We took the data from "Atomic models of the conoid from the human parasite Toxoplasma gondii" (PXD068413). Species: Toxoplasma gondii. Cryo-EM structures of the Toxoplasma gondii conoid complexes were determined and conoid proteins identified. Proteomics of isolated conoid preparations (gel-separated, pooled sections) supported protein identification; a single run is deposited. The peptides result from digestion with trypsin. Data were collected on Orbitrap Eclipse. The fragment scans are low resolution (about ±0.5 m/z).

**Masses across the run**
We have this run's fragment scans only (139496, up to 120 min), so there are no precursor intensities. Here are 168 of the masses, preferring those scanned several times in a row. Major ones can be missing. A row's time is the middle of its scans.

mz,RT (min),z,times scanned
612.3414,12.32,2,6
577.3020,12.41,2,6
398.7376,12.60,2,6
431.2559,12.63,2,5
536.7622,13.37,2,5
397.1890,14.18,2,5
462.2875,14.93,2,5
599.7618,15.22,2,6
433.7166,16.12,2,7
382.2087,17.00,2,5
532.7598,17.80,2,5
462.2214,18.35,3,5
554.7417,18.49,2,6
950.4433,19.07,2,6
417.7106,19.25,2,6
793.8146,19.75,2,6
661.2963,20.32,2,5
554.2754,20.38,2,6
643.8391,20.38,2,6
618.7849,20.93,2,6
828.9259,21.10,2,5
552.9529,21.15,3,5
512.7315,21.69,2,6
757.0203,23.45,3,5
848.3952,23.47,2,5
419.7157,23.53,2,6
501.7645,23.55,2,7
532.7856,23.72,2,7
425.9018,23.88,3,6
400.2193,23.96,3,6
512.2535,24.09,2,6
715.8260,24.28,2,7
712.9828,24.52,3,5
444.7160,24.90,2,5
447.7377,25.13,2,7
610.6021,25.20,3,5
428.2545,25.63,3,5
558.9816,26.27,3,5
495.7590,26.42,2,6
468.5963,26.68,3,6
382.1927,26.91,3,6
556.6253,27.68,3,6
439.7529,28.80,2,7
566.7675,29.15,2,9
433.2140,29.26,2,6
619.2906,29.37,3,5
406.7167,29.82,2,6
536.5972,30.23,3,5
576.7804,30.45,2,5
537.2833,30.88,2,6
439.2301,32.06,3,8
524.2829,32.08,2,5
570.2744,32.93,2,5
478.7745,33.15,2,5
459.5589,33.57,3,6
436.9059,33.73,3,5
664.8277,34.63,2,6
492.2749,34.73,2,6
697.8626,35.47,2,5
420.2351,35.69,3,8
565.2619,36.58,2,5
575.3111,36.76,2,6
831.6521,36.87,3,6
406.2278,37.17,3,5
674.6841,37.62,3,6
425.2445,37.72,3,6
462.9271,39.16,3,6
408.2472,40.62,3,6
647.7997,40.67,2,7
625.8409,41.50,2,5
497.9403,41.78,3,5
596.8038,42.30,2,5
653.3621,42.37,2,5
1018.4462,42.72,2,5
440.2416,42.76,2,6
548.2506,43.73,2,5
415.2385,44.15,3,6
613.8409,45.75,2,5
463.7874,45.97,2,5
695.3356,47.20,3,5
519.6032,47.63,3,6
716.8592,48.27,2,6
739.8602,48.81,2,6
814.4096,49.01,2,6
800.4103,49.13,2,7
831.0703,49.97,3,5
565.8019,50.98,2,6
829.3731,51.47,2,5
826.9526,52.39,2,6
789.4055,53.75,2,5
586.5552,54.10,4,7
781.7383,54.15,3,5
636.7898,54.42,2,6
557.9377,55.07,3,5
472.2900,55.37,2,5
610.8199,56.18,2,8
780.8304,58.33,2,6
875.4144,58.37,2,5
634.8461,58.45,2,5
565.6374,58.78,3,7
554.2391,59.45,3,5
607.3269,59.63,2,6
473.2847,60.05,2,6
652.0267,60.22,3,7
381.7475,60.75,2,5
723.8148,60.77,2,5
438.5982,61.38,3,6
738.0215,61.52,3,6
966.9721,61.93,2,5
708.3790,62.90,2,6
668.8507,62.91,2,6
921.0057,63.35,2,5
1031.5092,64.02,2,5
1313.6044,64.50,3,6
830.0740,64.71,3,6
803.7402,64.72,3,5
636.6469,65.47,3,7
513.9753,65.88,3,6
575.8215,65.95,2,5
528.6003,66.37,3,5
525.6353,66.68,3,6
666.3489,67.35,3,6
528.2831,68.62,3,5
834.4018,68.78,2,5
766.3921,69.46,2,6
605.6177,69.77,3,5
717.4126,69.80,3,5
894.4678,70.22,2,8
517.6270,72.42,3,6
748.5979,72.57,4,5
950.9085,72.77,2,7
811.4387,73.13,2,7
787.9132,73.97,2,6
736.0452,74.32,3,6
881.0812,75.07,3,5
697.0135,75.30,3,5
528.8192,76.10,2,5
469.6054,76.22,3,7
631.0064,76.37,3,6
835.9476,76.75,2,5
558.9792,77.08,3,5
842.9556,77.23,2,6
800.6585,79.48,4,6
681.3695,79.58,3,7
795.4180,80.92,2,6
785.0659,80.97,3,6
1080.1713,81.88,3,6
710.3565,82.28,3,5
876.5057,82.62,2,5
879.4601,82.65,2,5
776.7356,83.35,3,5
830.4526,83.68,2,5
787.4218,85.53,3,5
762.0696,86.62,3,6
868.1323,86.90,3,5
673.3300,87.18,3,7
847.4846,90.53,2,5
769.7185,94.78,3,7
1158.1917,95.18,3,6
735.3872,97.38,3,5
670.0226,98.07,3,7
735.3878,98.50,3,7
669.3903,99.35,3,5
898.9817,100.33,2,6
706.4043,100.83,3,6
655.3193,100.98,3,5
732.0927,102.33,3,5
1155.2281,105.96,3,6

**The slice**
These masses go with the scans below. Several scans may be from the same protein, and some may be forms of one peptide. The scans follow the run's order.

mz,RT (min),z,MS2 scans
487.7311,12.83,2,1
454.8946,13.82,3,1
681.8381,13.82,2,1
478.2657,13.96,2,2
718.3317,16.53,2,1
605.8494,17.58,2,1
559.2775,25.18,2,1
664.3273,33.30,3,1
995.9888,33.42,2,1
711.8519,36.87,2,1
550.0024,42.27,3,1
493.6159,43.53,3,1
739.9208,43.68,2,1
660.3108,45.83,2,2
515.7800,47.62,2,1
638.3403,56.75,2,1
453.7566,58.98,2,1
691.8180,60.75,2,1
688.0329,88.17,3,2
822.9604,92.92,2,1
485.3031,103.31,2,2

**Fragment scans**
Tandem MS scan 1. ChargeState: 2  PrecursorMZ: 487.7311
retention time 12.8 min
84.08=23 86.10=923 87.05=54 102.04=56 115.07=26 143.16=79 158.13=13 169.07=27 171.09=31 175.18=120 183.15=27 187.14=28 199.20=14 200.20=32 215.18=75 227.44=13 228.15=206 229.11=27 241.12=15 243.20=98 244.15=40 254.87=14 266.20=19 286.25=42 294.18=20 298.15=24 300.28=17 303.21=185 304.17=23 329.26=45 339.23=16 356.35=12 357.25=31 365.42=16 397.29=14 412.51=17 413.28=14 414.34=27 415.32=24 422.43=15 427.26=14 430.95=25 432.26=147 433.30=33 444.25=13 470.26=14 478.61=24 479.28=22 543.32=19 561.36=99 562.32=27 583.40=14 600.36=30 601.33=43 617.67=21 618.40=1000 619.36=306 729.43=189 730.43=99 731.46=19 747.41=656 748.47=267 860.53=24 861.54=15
Potential peptides:
#1 GGLEGEEQR: almost certain, 99%
Protein: Ribosomal protein RPS20 (RPS20, A0A125YYM8)
Fragment ions: y1 at 175.18, y2 at 303.21, y3 at 432.26, y4 at 561.36, y5 at 618.40, y6 at 747.41, y7 at 860.53, y7++ at 430.95, b2 at 115.07, b3 at 228.15, b4 at 357.25, y2-NH3 at 286.25, y5-H2O at 600.36, y5-NH3 at 601.33, y6-H2O at 729.43, a3 at 200.20, a4 at 329.26, imm. L/I at 86.10, y3 iso1 at 433.30, y4 iso1 at 562.32, y5 iso1 at 619.36, y6-H2O iso1 at 730.43, y6 iso1 at 748.47, y7 iso1 at 861.54

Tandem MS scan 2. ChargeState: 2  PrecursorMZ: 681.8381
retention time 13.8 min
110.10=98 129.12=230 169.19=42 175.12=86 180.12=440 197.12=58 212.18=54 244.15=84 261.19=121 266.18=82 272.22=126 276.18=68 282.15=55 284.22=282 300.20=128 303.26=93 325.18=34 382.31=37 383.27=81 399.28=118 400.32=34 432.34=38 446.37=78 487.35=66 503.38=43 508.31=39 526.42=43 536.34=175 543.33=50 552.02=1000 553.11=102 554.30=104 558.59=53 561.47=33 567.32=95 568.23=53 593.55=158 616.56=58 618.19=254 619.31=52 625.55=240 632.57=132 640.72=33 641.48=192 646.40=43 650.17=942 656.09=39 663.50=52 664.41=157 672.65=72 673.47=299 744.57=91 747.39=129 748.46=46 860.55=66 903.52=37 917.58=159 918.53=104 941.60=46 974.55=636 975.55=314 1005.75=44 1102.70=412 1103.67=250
Compared with scan 1, this peptide measures about 388.21 Da heavier. Recurring here: scan 1's y1, y2, y3, y4, y5, y6 and y7. Shifted by that mass, divided by the ion's charge: that scan's b2 to 503.38 (b5 here), y7++ to 625.55 (y11++ here).
Potential peptides:
#1 LM[+15.9949]KGGLEGEEQR: almost certain, 99%
Protein: Ribosomal protein RPS20 (RPS20, A0A125YYM8)
Fragment ions: y1 at 175.12, y2 at 303.26, y3 at 432.34, y4 at 561.47, y5 at 618.19, y6 at 747.39, y7 at 860.55, y8 at 917.58, y9 at 974.55, y10 at 1102.70, y10++ at 552.02, y11++ at 625.55, b2 at 261.19, b4 at 446.37, b5 at 503.38, y4-H2O at 543.33, a9 at 903.52, y5 iso1 at 619.31, y6 iso1 at 748.46, y8 iso1 at 918.53, y9 iso1 at 975.55, y10 iso1 at 1103.67

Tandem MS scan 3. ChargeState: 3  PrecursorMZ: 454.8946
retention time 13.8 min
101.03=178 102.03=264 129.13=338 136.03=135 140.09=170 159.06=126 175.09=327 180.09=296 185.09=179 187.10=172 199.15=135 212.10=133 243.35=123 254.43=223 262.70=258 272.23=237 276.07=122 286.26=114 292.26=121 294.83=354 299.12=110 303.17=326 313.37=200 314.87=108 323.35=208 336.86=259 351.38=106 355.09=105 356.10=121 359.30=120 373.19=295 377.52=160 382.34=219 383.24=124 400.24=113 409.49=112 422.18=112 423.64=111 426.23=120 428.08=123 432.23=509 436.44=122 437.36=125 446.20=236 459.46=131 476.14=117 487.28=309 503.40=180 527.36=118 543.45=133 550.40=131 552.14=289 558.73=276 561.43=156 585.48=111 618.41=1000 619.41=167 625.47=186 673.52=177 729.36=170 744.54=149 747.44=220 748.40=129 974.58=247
Same neutral mass as scan 2, in a different charge state and at about the same time. Shared peaks include that scan's y2, y3, y4, y5, y6, y9, y10++ and y11++.
Potential peptides:
#1 LM[+15.9949]KGGLEGEEQR: almost certain, 99%
Protein: Ribosomal protein RPS20 (RPS20, A0A125YYM8)
Fragment ions: y1 at 175.09, y2 at 303.17, y3 at 432.23, y4 at 561.43, y5 at 618.41, y6 at 747.44, y8++ at 459.46, y9 at 974.58, y10++ at 552.14, y11++ at 625.47, b4 at 446.20, b5 at 503.40, b7++ at 373.19, y5 iso1 at 619.41, y6 iso1 at 748.40

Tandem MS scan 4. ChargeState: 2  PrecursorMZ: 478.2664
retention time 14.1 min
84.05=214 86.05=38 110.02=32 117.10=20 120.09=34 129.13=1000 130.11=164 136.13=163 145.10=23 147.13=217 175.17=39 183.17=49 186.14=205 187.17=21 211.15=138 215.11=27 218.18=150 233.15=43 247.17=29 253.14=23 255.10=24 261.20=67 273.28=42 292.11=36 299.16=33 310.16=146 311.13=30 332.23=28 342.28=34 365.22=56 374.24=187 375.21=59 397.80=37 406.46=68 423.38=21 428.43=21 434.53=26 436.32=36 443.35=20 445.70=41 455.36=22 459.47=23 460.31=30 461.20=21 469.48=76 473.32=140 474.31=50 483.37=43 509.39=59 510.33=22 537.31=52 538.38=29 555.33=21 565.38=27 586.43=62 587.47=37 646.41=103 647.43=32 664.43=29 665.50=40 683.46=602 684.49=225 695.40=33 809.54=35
Potential peptides:
#1 SGKPLYYK: almost certain, 99%
Protein: peptidylprolyl isomerase (TGME49_205700, S8F5I7)
Fragment ions: y1 at 147.13, y2 at 310.16, y3 at 473.32, y4 at 586.43, y5 at 683.46, b2 at 145.10, b3 at 273.28, b5 at 483.37, b6 at 646.41, b7 at 809.54, y1-H2O at 129.13, a2 at 117.10, imm. Y at 136.13, y3 iso1 at 474.31, b6 iso1 at 647.43, y5 iso1 at 684.49

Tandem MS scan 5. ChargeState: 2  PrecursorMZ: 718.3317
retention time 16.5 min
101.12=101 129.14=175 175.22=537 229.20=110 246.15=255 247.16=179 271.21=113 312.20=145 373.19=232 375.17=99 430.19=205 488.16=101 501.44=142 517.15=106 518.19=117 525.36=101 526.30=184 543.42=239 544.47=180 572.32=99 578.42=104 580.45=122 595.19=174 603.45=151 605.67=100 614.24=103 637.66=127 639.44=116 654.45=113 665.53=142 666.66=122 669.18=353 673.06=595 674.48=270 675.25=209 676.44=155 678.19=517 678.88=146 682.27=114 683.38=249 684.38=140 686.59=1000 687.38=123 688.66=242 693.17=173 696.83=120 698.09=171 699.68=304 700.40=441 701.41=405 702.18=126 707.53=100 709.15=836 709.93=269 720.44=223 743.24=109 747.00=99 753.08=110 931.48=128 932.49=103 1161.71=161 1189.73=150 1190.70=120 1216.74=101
Potential peptides:
#1 GRGSPYGEGEAEAR: about even, 60%
Protein: Microtubule-associated protein RP/EB family, putative (TGME49_227650, S8G6B6), if the peptide is right
Fragment ions: y1 at 175.22, y2 at 246.15, y3 at 375.17, b3 at 271.21, y2-NH3 at 229.20, y6-H2O at 614.24, precursor-H2O++ at 709.15

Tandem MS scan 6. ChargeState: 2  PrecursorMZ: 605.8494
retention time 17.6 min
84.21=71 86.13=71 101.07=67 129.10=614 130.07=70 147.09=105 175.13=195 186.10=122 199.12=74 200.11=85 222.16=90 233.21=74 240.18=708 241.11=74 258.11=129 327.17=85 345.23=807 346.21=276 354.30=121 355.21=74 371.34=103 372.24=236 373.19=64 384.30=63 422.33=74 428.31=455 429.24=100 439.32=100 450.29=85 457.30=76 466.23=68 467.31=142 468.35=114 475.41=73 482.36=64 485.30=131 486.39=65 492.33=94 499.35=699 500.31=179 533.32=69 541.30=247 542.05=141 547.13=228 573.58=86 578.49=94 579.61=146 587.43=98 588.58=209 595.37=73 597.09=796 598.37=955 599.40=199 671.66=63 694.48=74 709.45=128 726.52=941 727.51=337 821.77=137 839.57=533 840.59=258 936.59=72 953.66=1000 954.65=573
Potential peptides:
#1 EKNLQVAGPVR: almost certain, 99%
Protein: Ribosomal protein RPS20 (RPS20, A0A125YYM8)
Fragment ions: y1 at 175.13, y3 at 371.34, y4 at 428.31, y5 at 499.35, y6 at 598.37, y7 at 726.52, y8 at 839.57, y9 at 953.66, y10++ at 541.30, b2 at 258.11, b3 at 372.24, b4 at 485.30, y5-NH3 at 482.36, y7-NH3 at 709.45, y9-NH3 at 936.59, b2-H2O at 240.18, b4-H2O at 467.31, b5-H2O at 595.37, b6-H2O at 694.48, a4 at 457.30, y3-NH3 or b3-H2O at 354.30, precursor-H2O++ at 597.09, imm. L/I at 86.13, b3 iso1 at 373.19, y4 iso1 at 429.24, y5 iso1 at 500.31, y6 iso1 at 599.40, y7 iso1 at 727.51, y9 iso1 at 954.65

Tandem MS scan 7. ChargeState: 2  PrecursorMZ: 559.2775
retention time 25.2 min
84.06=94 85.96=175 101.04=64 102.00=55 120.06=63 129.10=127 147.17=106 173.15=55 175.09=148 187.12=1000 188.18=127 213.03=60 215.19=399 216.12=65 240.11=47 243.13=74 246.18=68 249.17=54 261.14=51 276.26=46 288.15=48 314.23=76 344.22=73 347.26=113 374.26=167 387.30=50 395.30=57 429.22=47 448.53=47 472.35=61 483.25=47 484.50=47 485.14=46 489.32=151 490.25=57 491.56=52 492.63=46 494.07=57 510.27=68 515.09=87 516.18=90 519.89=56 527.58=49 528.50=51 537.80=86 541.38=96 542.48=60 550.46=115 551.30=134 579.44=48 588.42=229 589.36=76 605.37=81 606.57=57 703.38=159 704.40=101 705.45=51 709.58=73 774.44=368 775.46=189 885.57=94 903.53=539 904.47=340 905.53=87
Potential peptides:
#1 TLEADVDQAR: almost certain, 99%
Protein: Microtubule-associated protein RP/EB family, putative (TGME49_227650, S8G6B6)
Fragment ions: y1 at 175.09, y2 at 246.18, y3 at 374.26, y4 at 489.32, y5 at 588.42, y6 at 703.38, y7 at 774.44, y8 at 903.53, b2 at 215.19, b3 at 344.22, y4-NH3 at 472.35, a2 at 187.12, a4 at 387.30, precursor-H2O++ at 550.46, y4 iso1 at 490.25, y5 iso1 at 589.36, y7 iso1 at 775.46, y8 iso1 at 904.47

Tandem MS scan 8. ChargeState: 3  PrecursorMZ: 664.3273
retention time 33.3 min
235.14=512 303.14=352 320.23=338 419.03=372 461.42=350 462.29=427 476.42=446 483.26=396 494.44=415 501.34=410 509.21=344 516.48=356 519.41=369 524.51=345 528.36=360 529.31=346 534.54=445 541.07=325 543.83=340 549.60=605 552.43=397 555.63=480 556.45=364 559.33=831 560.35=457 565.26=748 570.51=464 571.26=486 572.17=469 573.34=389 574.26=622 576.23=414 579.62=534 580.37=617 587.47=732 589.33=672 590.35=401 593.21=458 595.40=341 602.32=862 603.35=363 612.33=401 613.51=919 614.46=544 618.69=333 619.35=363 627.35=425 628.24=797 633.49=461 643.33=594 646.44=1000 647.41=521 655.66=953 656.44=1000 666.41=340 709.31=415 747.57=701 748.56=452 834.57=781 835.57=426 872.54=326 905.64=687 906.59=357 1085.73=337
Potential peptides:
#1 ETPSQASVSAQASTSPVTSR: highly likely, 90%
Protein: Microtubule-associated protein RP/EB family, putative (TGME49_227650, S8G6B6)
Fragment ions: y4 at 462.29, y5 at 559.33, y6 at 646.44, y7 at 747.57, y8 at 834.57, y9 at 905.64, b12++ at 579.62, y6 iso1 at 647.41, y8 iso1 at 835.57, y9 iso1 at 906.59

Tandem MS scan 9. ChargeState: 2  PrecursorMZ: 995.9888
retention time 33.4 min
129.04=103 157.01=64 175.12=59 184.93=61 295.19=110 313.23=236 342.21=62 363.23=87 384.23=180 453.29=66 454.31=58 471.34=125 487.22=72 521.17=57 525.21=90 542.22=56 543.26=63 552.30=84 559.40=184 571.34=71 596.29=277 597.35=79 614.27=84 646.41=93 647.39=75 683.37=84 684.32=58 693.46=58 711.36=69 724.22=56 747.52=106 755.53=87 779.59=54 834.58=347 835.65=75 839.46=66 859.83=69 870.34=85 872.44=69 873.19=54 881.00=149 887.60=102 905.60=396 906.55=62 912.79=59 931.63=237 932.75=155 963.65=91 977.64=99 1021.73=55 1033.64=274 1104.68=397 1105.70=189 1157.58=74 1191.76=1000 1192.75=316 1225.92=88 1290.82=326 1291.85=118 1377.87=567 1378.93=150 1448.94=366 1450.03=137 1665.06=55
Same neutral mass as scan 8, in a different charge state and at about the same time. Shared peaks include that scan's y5, y6, y7, y8 and y9.
Potential peptides:
#1 ETPSQASVSAQASTSPVTSR: almost certain, 99%
Protein: Microtubule-associated protein RP/EB family, putative (TGME49_227650, S8G6B6)
Fragment ions: y1 at 175.12, y3 at 363.23, y5 at 559.40, y6 at 646.41, y7 at 747.52, y8 at 834.58, y9 at 905.60, y10 at 1033.64, y11 at 1104.68, y12 at 1191.76, y13 at 1290.82, y14 at 1377.87, y15 at 1448.94, y18++ at 881.00, y19++ at 931.63, b5 at 543.26, b6 at 614.27, b9 at 887.60, b12 at 1157.58, b7-H2O at 683.37, b6-H2O or y12++ at 596.29, y8 iso1 at 835.65, y9 iso1 at 906.55, y11 iso1 at 1105.70, y12 iso1 at 1192.75, y13 iso1 at 1291.85, y14 iso1 at 1378.93, y15 iso1 at 1450.03

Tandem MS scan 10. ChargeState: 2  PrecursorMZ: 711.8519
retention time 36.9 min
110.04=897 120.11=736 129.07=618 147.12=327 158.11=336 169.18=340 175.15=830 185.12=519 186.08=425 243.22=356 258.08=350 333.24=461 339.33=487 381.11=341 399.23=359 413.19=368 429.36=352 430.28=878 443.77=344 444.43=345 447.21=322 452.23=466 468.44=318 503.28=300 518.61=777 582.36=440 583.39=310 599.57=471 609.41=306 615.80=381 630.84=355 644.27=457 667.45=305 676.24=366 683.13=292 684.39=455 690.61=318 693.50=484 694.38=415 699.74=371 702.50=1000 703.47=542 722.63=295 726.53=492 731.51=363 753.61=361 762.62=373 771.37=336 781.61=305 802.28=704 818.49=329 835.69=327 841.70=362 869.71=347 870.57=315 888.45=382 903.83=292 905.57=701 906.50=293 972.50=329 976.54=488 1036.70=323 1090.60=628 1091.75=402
Potential peptides:
#1 NAFNASSSTLPGTR: almost certain, 99%
Protein: CRAL/TRIO domain protein (TGME49_213790, S8F5Z2)
Fragment ions: y1 at 175.15, y4 at 430.28, y6 at 644.27, y7 at 731.51, y8 at 818.49, y9 at 905.57, y10 at 976.54, y11 at 1090.60, b4 at 447.21, a2 at 158.11, y3 or b3 at 333.24, imm. F at 120.11, y9 iso1 at 906.50, y11 iso1 at 1091.75

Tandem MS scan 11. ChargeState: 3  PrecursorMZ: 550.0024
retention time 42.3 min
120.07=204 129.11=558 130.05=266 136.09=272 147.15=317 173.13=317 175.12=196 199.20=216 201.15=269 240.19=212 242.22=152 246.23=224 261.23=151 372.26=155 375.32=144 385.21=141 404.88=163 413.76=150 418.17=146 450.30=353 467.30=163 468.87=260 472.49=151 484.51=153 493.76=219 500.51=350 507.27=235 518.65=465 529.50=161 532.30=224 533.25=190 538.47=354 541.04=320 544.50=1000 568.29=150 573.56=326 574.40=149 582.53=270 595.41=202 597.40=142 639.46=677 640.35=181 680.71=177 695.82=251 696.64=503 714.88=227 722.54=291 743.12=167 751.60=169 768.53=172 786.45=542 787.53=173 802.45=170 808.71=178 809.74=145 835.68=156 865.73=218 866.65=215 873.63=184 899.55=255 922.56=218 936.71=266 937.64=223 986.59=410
Against scan 6, this peptide measures about 437.30 Da heavier. Recurring here: scan 6's b3. Moved by the same mass: that scan's y3 to 808.71 (y7 here), y4 to 865.73 (y8 here), y5 to 936.71 (y9 here).
Potential peptides:
#1 EKNLQVAGPVRLPVK: almost certain, 99%
Protein: Ribosomal protein RPS20 (RPS20, A0A125YYM8)
Fragment ions: y1 at 147.15, y2 at 246.23, y7 at 808.71, y7++ at 404.88, y8 at 865.73, y9 at 936.71, y9++ at 468.87, y11++ at 582.53, y13++ at 695.82, y14+++ at 507.27, b3 at 372.26, b14++ at 751.60, y1-H2O at 129.11, b2-H2O at 240.19, b4-H2O at 467.30, y10++ or b10++ at 518.65, y5-NH3 or b5-H2O at 595.41

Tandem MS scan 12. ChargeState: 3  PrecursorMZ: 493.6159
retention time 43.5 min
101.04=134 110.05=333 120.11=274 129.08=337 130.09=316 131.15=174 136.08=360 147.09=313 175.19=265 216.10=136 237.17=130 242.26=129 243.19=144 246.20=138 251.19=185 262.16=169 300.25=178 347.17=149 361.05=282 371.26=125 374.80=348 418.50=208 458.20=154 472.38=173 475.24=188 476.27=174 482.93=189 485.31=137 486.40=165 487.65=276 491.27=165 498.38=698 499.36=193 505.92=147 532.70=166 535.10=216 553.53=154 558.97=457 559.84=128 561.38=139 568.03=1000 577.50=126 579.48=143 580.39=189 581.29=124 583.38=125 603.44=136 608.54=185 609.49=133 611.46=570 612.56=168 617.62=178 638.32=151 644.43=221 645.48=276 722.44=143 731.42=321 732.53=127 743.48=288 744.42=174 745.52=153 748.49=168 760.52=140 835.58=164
Potential peptides:
#1 RLIDLHSPSDVVK: almost certain, 99%
Protein: Ribosomal protein RPS20 (RPS20, A0A125YYM8)
Fragment ions: y1 at 147.09, y2 at 246.20, y6 at 644.43, y7 at 731.42, y9++ at 491.27, b2++ at 136.08, b4 at 498.38, b5 at 611.46, b6 at 748.49, b6++ at 374.80, b7 at 835.58, b7++ at 418.50, b10++ at 568.03, b11++ at 617.62, b10-H2O++ at 558.97, b11-H2O++ at 608.54, a2 at 242.26, a1 or y1-H2O at 129.08, imm. H at 110.05, b4 iso1 at 499.36, b5 iso1 at 612.56, y7 iso1 at 732.53

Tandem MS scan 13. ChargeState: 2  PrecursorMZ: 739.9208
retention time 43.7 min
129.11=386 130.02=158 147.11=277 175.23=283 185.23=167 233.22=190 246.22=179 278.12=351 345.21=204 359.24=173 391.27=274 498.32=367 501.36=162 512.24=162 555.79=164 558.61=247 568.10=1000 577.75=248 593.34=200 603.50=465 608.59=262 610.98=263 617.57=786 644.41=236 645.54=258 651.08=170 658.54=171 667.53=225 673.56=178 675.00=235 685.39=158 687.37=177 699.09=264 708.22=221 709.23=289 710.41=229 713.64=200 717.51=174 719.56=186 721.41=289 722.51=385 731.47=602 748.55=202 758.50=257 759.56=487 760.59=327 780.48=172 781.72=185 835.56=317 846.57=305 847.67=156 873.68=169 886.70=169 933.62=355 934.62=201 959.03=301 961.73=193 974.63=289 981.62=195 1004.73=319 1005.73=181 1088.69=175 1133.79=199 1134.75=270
The same neutral mass as scan 12, in a different charge state and at about the same time. Recurring here: that scan's b6, b7, b10++, b11++, y1, y2, y6 and y7.
Potential peptides:
#1 RLIDLHSPSDVVK: almost certain, 99%
Protein: Ribosomal protein RPS20 (RPS20, A0A125YYM8)
Fragment ions: y1 at 147.11, y2 at 246.22, y3 at 345.21, y6 at 644.41, y7 at 731.47, y9 at 981.62, b4 at 498.32, b6 at 748.55, b7 at 835.56, b10 at 1134.75, b10++ at 568.10, b11++ at 617.57, b5-H2O at 593.34, a1 at 129.11

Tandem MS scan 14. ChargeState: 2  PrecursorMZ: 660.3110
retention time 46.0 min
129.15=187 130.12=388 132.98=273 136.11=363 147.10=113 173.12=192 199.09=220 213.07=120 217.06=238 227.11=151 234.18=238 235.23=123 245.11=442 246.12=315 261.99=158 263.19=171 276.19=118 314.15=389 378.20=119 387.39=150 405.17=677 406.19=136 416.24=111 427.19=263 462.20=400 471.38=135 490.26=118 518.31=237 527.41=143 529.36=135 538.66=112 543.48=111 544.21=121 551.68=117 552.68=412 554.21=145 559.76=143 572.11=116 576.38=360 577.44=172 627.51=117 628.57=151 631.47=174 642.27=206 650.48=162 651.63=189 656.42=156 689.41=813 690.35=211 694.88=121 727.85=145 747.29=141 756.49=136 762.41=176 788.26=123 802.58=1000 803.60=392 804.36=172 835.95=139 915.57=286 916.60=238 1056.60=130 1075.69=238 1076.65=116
Potential peptides:
#1 DEC[+57.0215]ILLNGEEK: almost certain, 99%
Protein: Copper chaperone COX17-1, putative (TGME49_240550, A0A125YM89)
Fragment ions: y1 at 147.10, y2 at 276.19, y4 at 462.20, y5 at 576.38, y6 at 689.41, y7 at 802.58, y9 at 1075.69, b2 at 245.11, b4 at 518.31, b5 at 631.47, y1-H2O at 129.15, b2-H2O at 227.11, a2 at 217.06, a4 at 490.26, b3 or y3 at 405.17, y8 or b8 at 915.57, precursor-H2O++ at 651.63, y5 iso1 at 577.44, y6 iso1 at 690.35, y7 iso1 at 803.60, y9 iso1 at 1076.65

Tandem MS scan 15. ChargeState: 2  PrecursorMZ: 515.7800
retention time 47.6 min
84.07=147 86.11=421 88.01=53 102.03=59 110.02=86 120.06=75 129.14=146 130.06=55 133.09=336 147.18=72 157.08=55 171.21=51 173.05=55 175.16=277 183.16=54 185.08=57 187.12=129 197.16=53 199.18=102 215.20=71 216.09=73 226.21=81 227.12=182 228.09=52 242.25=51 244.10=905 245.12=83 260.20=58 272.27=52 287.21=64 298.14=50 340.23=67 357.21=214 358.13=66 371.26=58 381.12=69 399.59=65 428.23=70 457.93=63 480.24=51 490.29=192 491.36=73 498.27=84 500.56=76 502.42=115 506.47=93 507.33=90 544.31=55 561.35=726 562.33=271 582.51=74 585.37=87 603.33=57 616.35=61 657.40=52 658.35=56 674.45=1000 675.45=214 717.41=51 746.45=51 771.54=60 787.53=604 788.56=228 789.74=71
Potential peptides: no reliable match

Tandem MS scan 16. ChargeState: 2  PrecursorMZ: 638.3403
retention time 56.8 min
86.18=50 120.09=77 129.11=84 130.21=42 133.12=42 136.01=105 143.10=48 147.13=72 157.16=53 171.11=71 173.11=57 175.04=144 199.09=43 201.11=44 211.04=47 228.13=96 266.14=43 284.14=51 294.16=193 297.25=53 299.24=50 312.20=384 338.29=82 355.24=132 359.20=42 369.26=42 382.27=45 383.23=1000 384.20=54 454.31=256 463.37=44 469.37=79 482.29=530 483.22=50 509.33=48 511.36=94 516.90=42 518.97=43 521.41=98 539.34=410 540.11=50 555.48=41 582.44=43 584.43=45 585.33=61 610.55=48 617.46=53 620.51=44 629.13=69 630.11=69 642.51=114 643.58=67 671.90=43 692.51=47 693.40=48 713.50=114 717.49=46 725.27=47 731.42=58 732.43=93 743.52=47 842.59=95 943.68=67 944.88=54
Potential peptides:
#1 ATC[+57.0215]TEAGLLALR: highly likely, 90%
Protein: 26S proteasome regulatory subunit 4 homolog (TGME49_267080, S8G794)
Fragment ions: y1 at 175.04, y3 at 359.20, y5 at 585.33, y6 at 642.51, y7 at 713.50, y8 at 842.59, y9 at 943.68, b2 at 173.11, y1-H2O at 157.16, y4-H2O at 454.31, imm. L/I at 86.18

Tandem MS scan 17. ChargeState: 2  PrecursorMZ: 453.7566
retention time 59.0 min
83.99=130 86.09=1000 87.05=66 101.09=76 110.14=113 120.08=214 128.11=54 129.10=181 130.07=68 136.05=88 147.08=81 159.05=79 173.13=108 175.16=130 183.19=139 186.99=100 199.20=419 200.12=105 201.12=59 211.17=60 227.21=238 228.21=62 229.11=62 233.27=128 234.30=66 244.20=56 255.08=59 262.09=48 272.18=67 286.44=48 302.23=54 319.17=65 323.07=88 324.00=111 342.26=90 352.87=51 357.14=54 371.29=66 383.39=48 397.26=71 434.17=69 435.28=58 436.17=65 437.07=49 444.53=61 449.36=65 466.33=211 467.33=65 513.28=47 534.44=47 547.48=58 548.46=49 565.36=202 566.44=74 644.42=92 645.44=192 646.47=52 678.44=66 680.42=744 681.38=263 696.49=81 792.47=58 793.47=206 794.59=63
Potential peptides:
#1 LLDVFGSR: almost certain, 99%
Protein: CRAL/TRIO domain protein (TGME49_213790, S8F5Z2)
Fragment ions: y1 at 175.16, y2 at 262.09, y3 at 319.17, y4 at 466.33, y5 at 565.36, y6 at 680.42, y7 at 793.47, y7++ at 397.26, b2 at 227.21, b3 at 342.26, b6 at 645.44, y2-H2O at 244.20, y3-NH3 at 302.23, y4-NH3 at 449.36, a2 at 199.20, imm. F at 120.08, y4 iso1 at 467.33, y5 iso1 at 566.44, b6 iso1 at 646.47, y6 iso1 at 681.38, y7 iso1 at 794.59

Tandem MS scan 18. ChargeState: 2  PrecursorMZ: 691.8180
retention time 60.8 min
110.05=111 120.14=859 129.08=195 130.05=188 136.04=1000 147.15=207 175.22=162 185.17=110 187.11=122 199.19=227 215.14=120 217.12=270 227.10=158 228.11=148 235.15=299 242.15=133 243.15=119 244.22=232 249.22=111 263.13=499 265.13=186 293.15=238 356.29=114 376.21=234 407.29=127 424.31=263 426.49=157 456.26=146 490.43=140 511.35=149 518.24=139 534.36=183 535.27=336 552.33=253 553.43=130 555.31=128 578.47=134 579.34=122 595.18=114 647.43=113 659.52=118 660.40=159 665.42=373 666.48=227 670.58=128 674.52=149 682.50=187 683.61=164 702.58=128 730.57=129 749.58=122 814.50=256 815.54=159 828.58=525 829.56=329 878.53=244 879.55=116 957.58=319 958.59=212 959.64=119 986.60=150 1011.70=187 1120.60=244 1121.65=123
Potential peptides:
#1 FDYEYIQNYK: almost certain, 99%
Protein: Microtubule-associated protein RP/EB family, putative (TGME49_227650, S8G6B6)
Fragment ions: y1 at 147.15, y3 at 424.31, y4 at 552.33, y5 at 665.42, y6 at 828.58, y7 at 957.58, y8 at 1120.60, b2 at 263.13, b4 at 555.31, y1-H2O at 129.08, y3-NH3 at 407.29, y4-H2O at 534.36, y4-NH3 at 535.27, a2 at 235.15, imm. Y at 136.04, y6 iso1 at 829.56, y7 iso1 at 958.59, y8 iso1 at 1121.65

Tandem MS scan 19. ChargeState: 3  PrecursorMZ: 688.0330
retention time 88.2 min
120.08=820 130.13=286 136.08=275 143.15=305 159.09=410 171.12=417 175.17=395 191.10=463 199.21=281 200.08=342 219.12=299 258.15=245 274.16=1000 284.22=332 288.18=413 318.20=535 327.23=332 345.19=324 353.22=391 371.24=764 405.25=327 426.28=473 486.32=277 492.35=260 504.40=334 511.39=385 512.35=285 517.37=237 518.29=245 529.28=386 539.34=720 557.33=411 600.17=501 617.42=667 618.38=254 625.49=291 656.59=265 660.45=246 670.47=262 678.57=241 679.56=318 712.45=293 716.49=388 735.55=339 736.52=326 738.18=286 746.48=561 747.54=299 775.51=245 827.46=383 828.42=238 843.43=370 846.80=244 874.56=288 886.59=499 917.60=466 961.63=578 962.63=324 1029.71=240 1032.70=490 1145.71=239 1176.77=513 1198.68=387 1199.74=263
Potential peptides:
#1 AALNPTSYVLASQELSELR: almost certain, 99%
Protein: WD domain, G-beta repeat-containing protein (TGME49_289550, S8GHL4)
Fragment ions: y1 at 175.17, y2 at 288.18, y4 at 504.40, y5 at 617.42, y6 at 746.48, y7 at 874.56, y8 at 961.63, y9 at 1032.70, y10 at 1145.71, y15++ at 846.80, b2 at 143.15, b9 at 917.60, y4-H2O at 486.32, imm. Y at 136.08, y5 iso1 at 618.38, y6 iso1 at 747.54, y8 iso1 at 962.63

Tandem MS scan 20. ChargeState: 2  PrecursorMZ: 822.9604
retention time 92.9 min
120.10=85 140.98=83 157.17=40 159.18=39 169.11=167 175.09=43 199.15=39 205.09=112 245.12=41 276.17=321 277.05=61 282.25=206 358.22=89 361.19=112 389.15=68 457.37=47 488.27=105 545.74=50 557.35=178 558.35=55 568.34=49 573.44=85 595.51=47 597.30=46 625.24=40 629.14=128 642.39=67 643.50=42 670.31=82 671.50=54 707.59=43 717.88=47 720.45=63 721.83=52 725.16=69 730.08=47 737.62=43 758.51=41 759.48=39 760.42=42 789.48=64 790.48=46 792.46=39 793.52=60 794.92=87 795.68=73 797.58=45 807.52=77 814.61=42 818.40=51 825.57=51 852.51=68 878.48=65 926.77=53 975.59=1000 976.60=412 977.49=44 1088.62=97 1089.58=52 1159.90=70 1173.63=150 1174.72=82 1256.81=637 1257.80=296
Potential peptides:
#1 FGALPALPASFPLTSR: almost certain, 99%
Protein: CRAL/TRIO domain protein (TGME49_213790, S8F5Z2)
Fragment ions: y1 at 175.09, y5 at 573.44, y6 at 720.45, y7 at 807.52, y8 at 878.48, y9 at 975.59, y9++ at 488.27, y10 at 1088.62, y12 at 1256.81, y12++ at 629.14, b2 at 205.09, b3 at 276.17, b4 at 389.15, b6 at 557.35, b7 at 670.31, y1-H2O at 157.17, y2-NH3 at 245.12, y7-H2O at 789.48, a4 at 361.19, a7 at 642.39, b6 iso1 at 558.35, y9 iso1 at 976.60, y10 iso1 at 1089.58, y12 iso1 at 1257.80

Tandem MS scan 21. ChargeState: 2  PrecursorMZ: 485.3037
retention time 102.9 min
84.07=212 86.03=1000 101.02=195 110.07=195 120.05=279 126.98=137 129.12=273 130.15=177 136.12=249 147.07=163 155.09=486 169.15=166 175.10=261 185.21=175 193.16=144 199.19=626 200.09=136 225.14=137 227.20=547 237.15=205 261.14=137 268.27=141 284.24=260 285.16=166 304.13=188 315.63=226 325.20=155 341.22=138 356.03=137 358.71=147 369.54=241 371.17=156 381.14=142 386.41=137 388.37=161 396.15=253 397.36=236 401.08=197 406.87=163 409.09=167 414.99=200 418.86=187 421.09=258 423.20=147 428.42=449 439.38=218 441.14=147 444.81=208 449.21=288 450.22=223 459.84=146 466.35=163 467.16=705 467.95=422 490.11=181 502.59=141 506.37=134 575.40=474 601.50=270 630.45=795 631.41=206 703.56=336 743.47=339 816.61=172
Potential peptides: not identified

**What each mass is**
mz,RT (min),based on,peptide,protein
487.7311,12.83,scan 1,GGLEGEEQR,RPS20
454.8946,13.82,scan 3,LM[+15.9949]KGGLEGEEQR,RPS20
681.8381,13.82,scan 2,LM[+15.9949]KGGLEGEEQR,RPS20
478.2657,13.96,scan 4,SGKPLYYK,peptidylprolyl isomerase (S8F5I7)
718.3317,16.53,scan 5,GRGSPYGEGEAEAR (uncertain),"Microtubule-associated protein RP/EB family, putative (S8G6B6), if the peptide is right"
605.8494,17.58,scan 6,EKNLQVAGPVR,RPS20
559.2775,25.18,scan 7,TLEADVDQAR,"Microtubule-associated protein RP/EB family, putative (S8G6B6)"
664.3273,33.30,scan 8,ETPSQASVSAQASTSPVTSR,"Microtubule-associated protein RP/EB family, putative (S8G6B6)"
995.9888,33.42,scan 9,ETPSQASVSAQASTSPVTSR,"Microtubule-associated protein RP/EB family, putative (S8G6B6)"
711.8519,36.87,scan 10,NAFNASSSTLPGTR,CRAL/TRIO domain protein (S8F5Z2)
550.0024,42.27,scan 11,EKNLQVAGPVRLPVK,RPS20
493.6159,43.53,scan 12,RLIDLHSPSDVVK,RPS20
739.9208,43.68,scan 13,RLIDLHSPSDVVK,RPS20
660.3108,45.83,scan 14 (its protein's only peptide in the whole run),DEC[+57.0215]ILLNGEEK,"Copper chaperone COX17-1, putative (A0A125YM89) (rests on one peptide)"
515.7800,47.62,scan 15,not assigned,-
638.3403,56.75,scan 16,ATC[+57.0215]TEAGLLALR,26S proteasome regulatory subunit 4 homolog (S8G794)
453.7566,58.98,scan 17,LLDVFGSR,CRAL/TRIO domain protein (S8F5Z2)
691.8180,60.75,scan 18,FDYEYIQNYK,"Microtubule-associated protein RP/EB family, putative (S8G6B6)"
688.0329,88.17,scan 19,AALNPTSYVLASQELSELR,"WD domain, G-beta repeat-containing protein (S8GHL4)"
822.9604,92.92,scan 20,FGALPALPASFPLTSR,CRAL/TRIO domain protein (S8F5Z2)
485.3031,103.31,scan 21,not assigned,-

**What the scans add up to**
- Scans 1, 2, 3, 6, 11, 12 and 13: 5 peptides of Ribosomal protein RPS20 (RPS20, A0A125YYM8). These scans cover residues 119-130, 159-173 and 201-213 of its 233 residues.
- Scans 7, 8, 9 and 18: 3 peptides of Microtubule-associated protein RP/EB family, putative (TGME49_227650, S8G6B6). These scans cover residues 82-91, 176-195 and 271-280 of its 413 residues. Scan 5 may belong here too.
- Scans 10, 17 and 20: 3 peptides of CRAL/TRIO domain protein (TGME49_213790, S8F5Z2). These scans cover residues 224-237, 608-623 and 978-985 of its 1761 residues.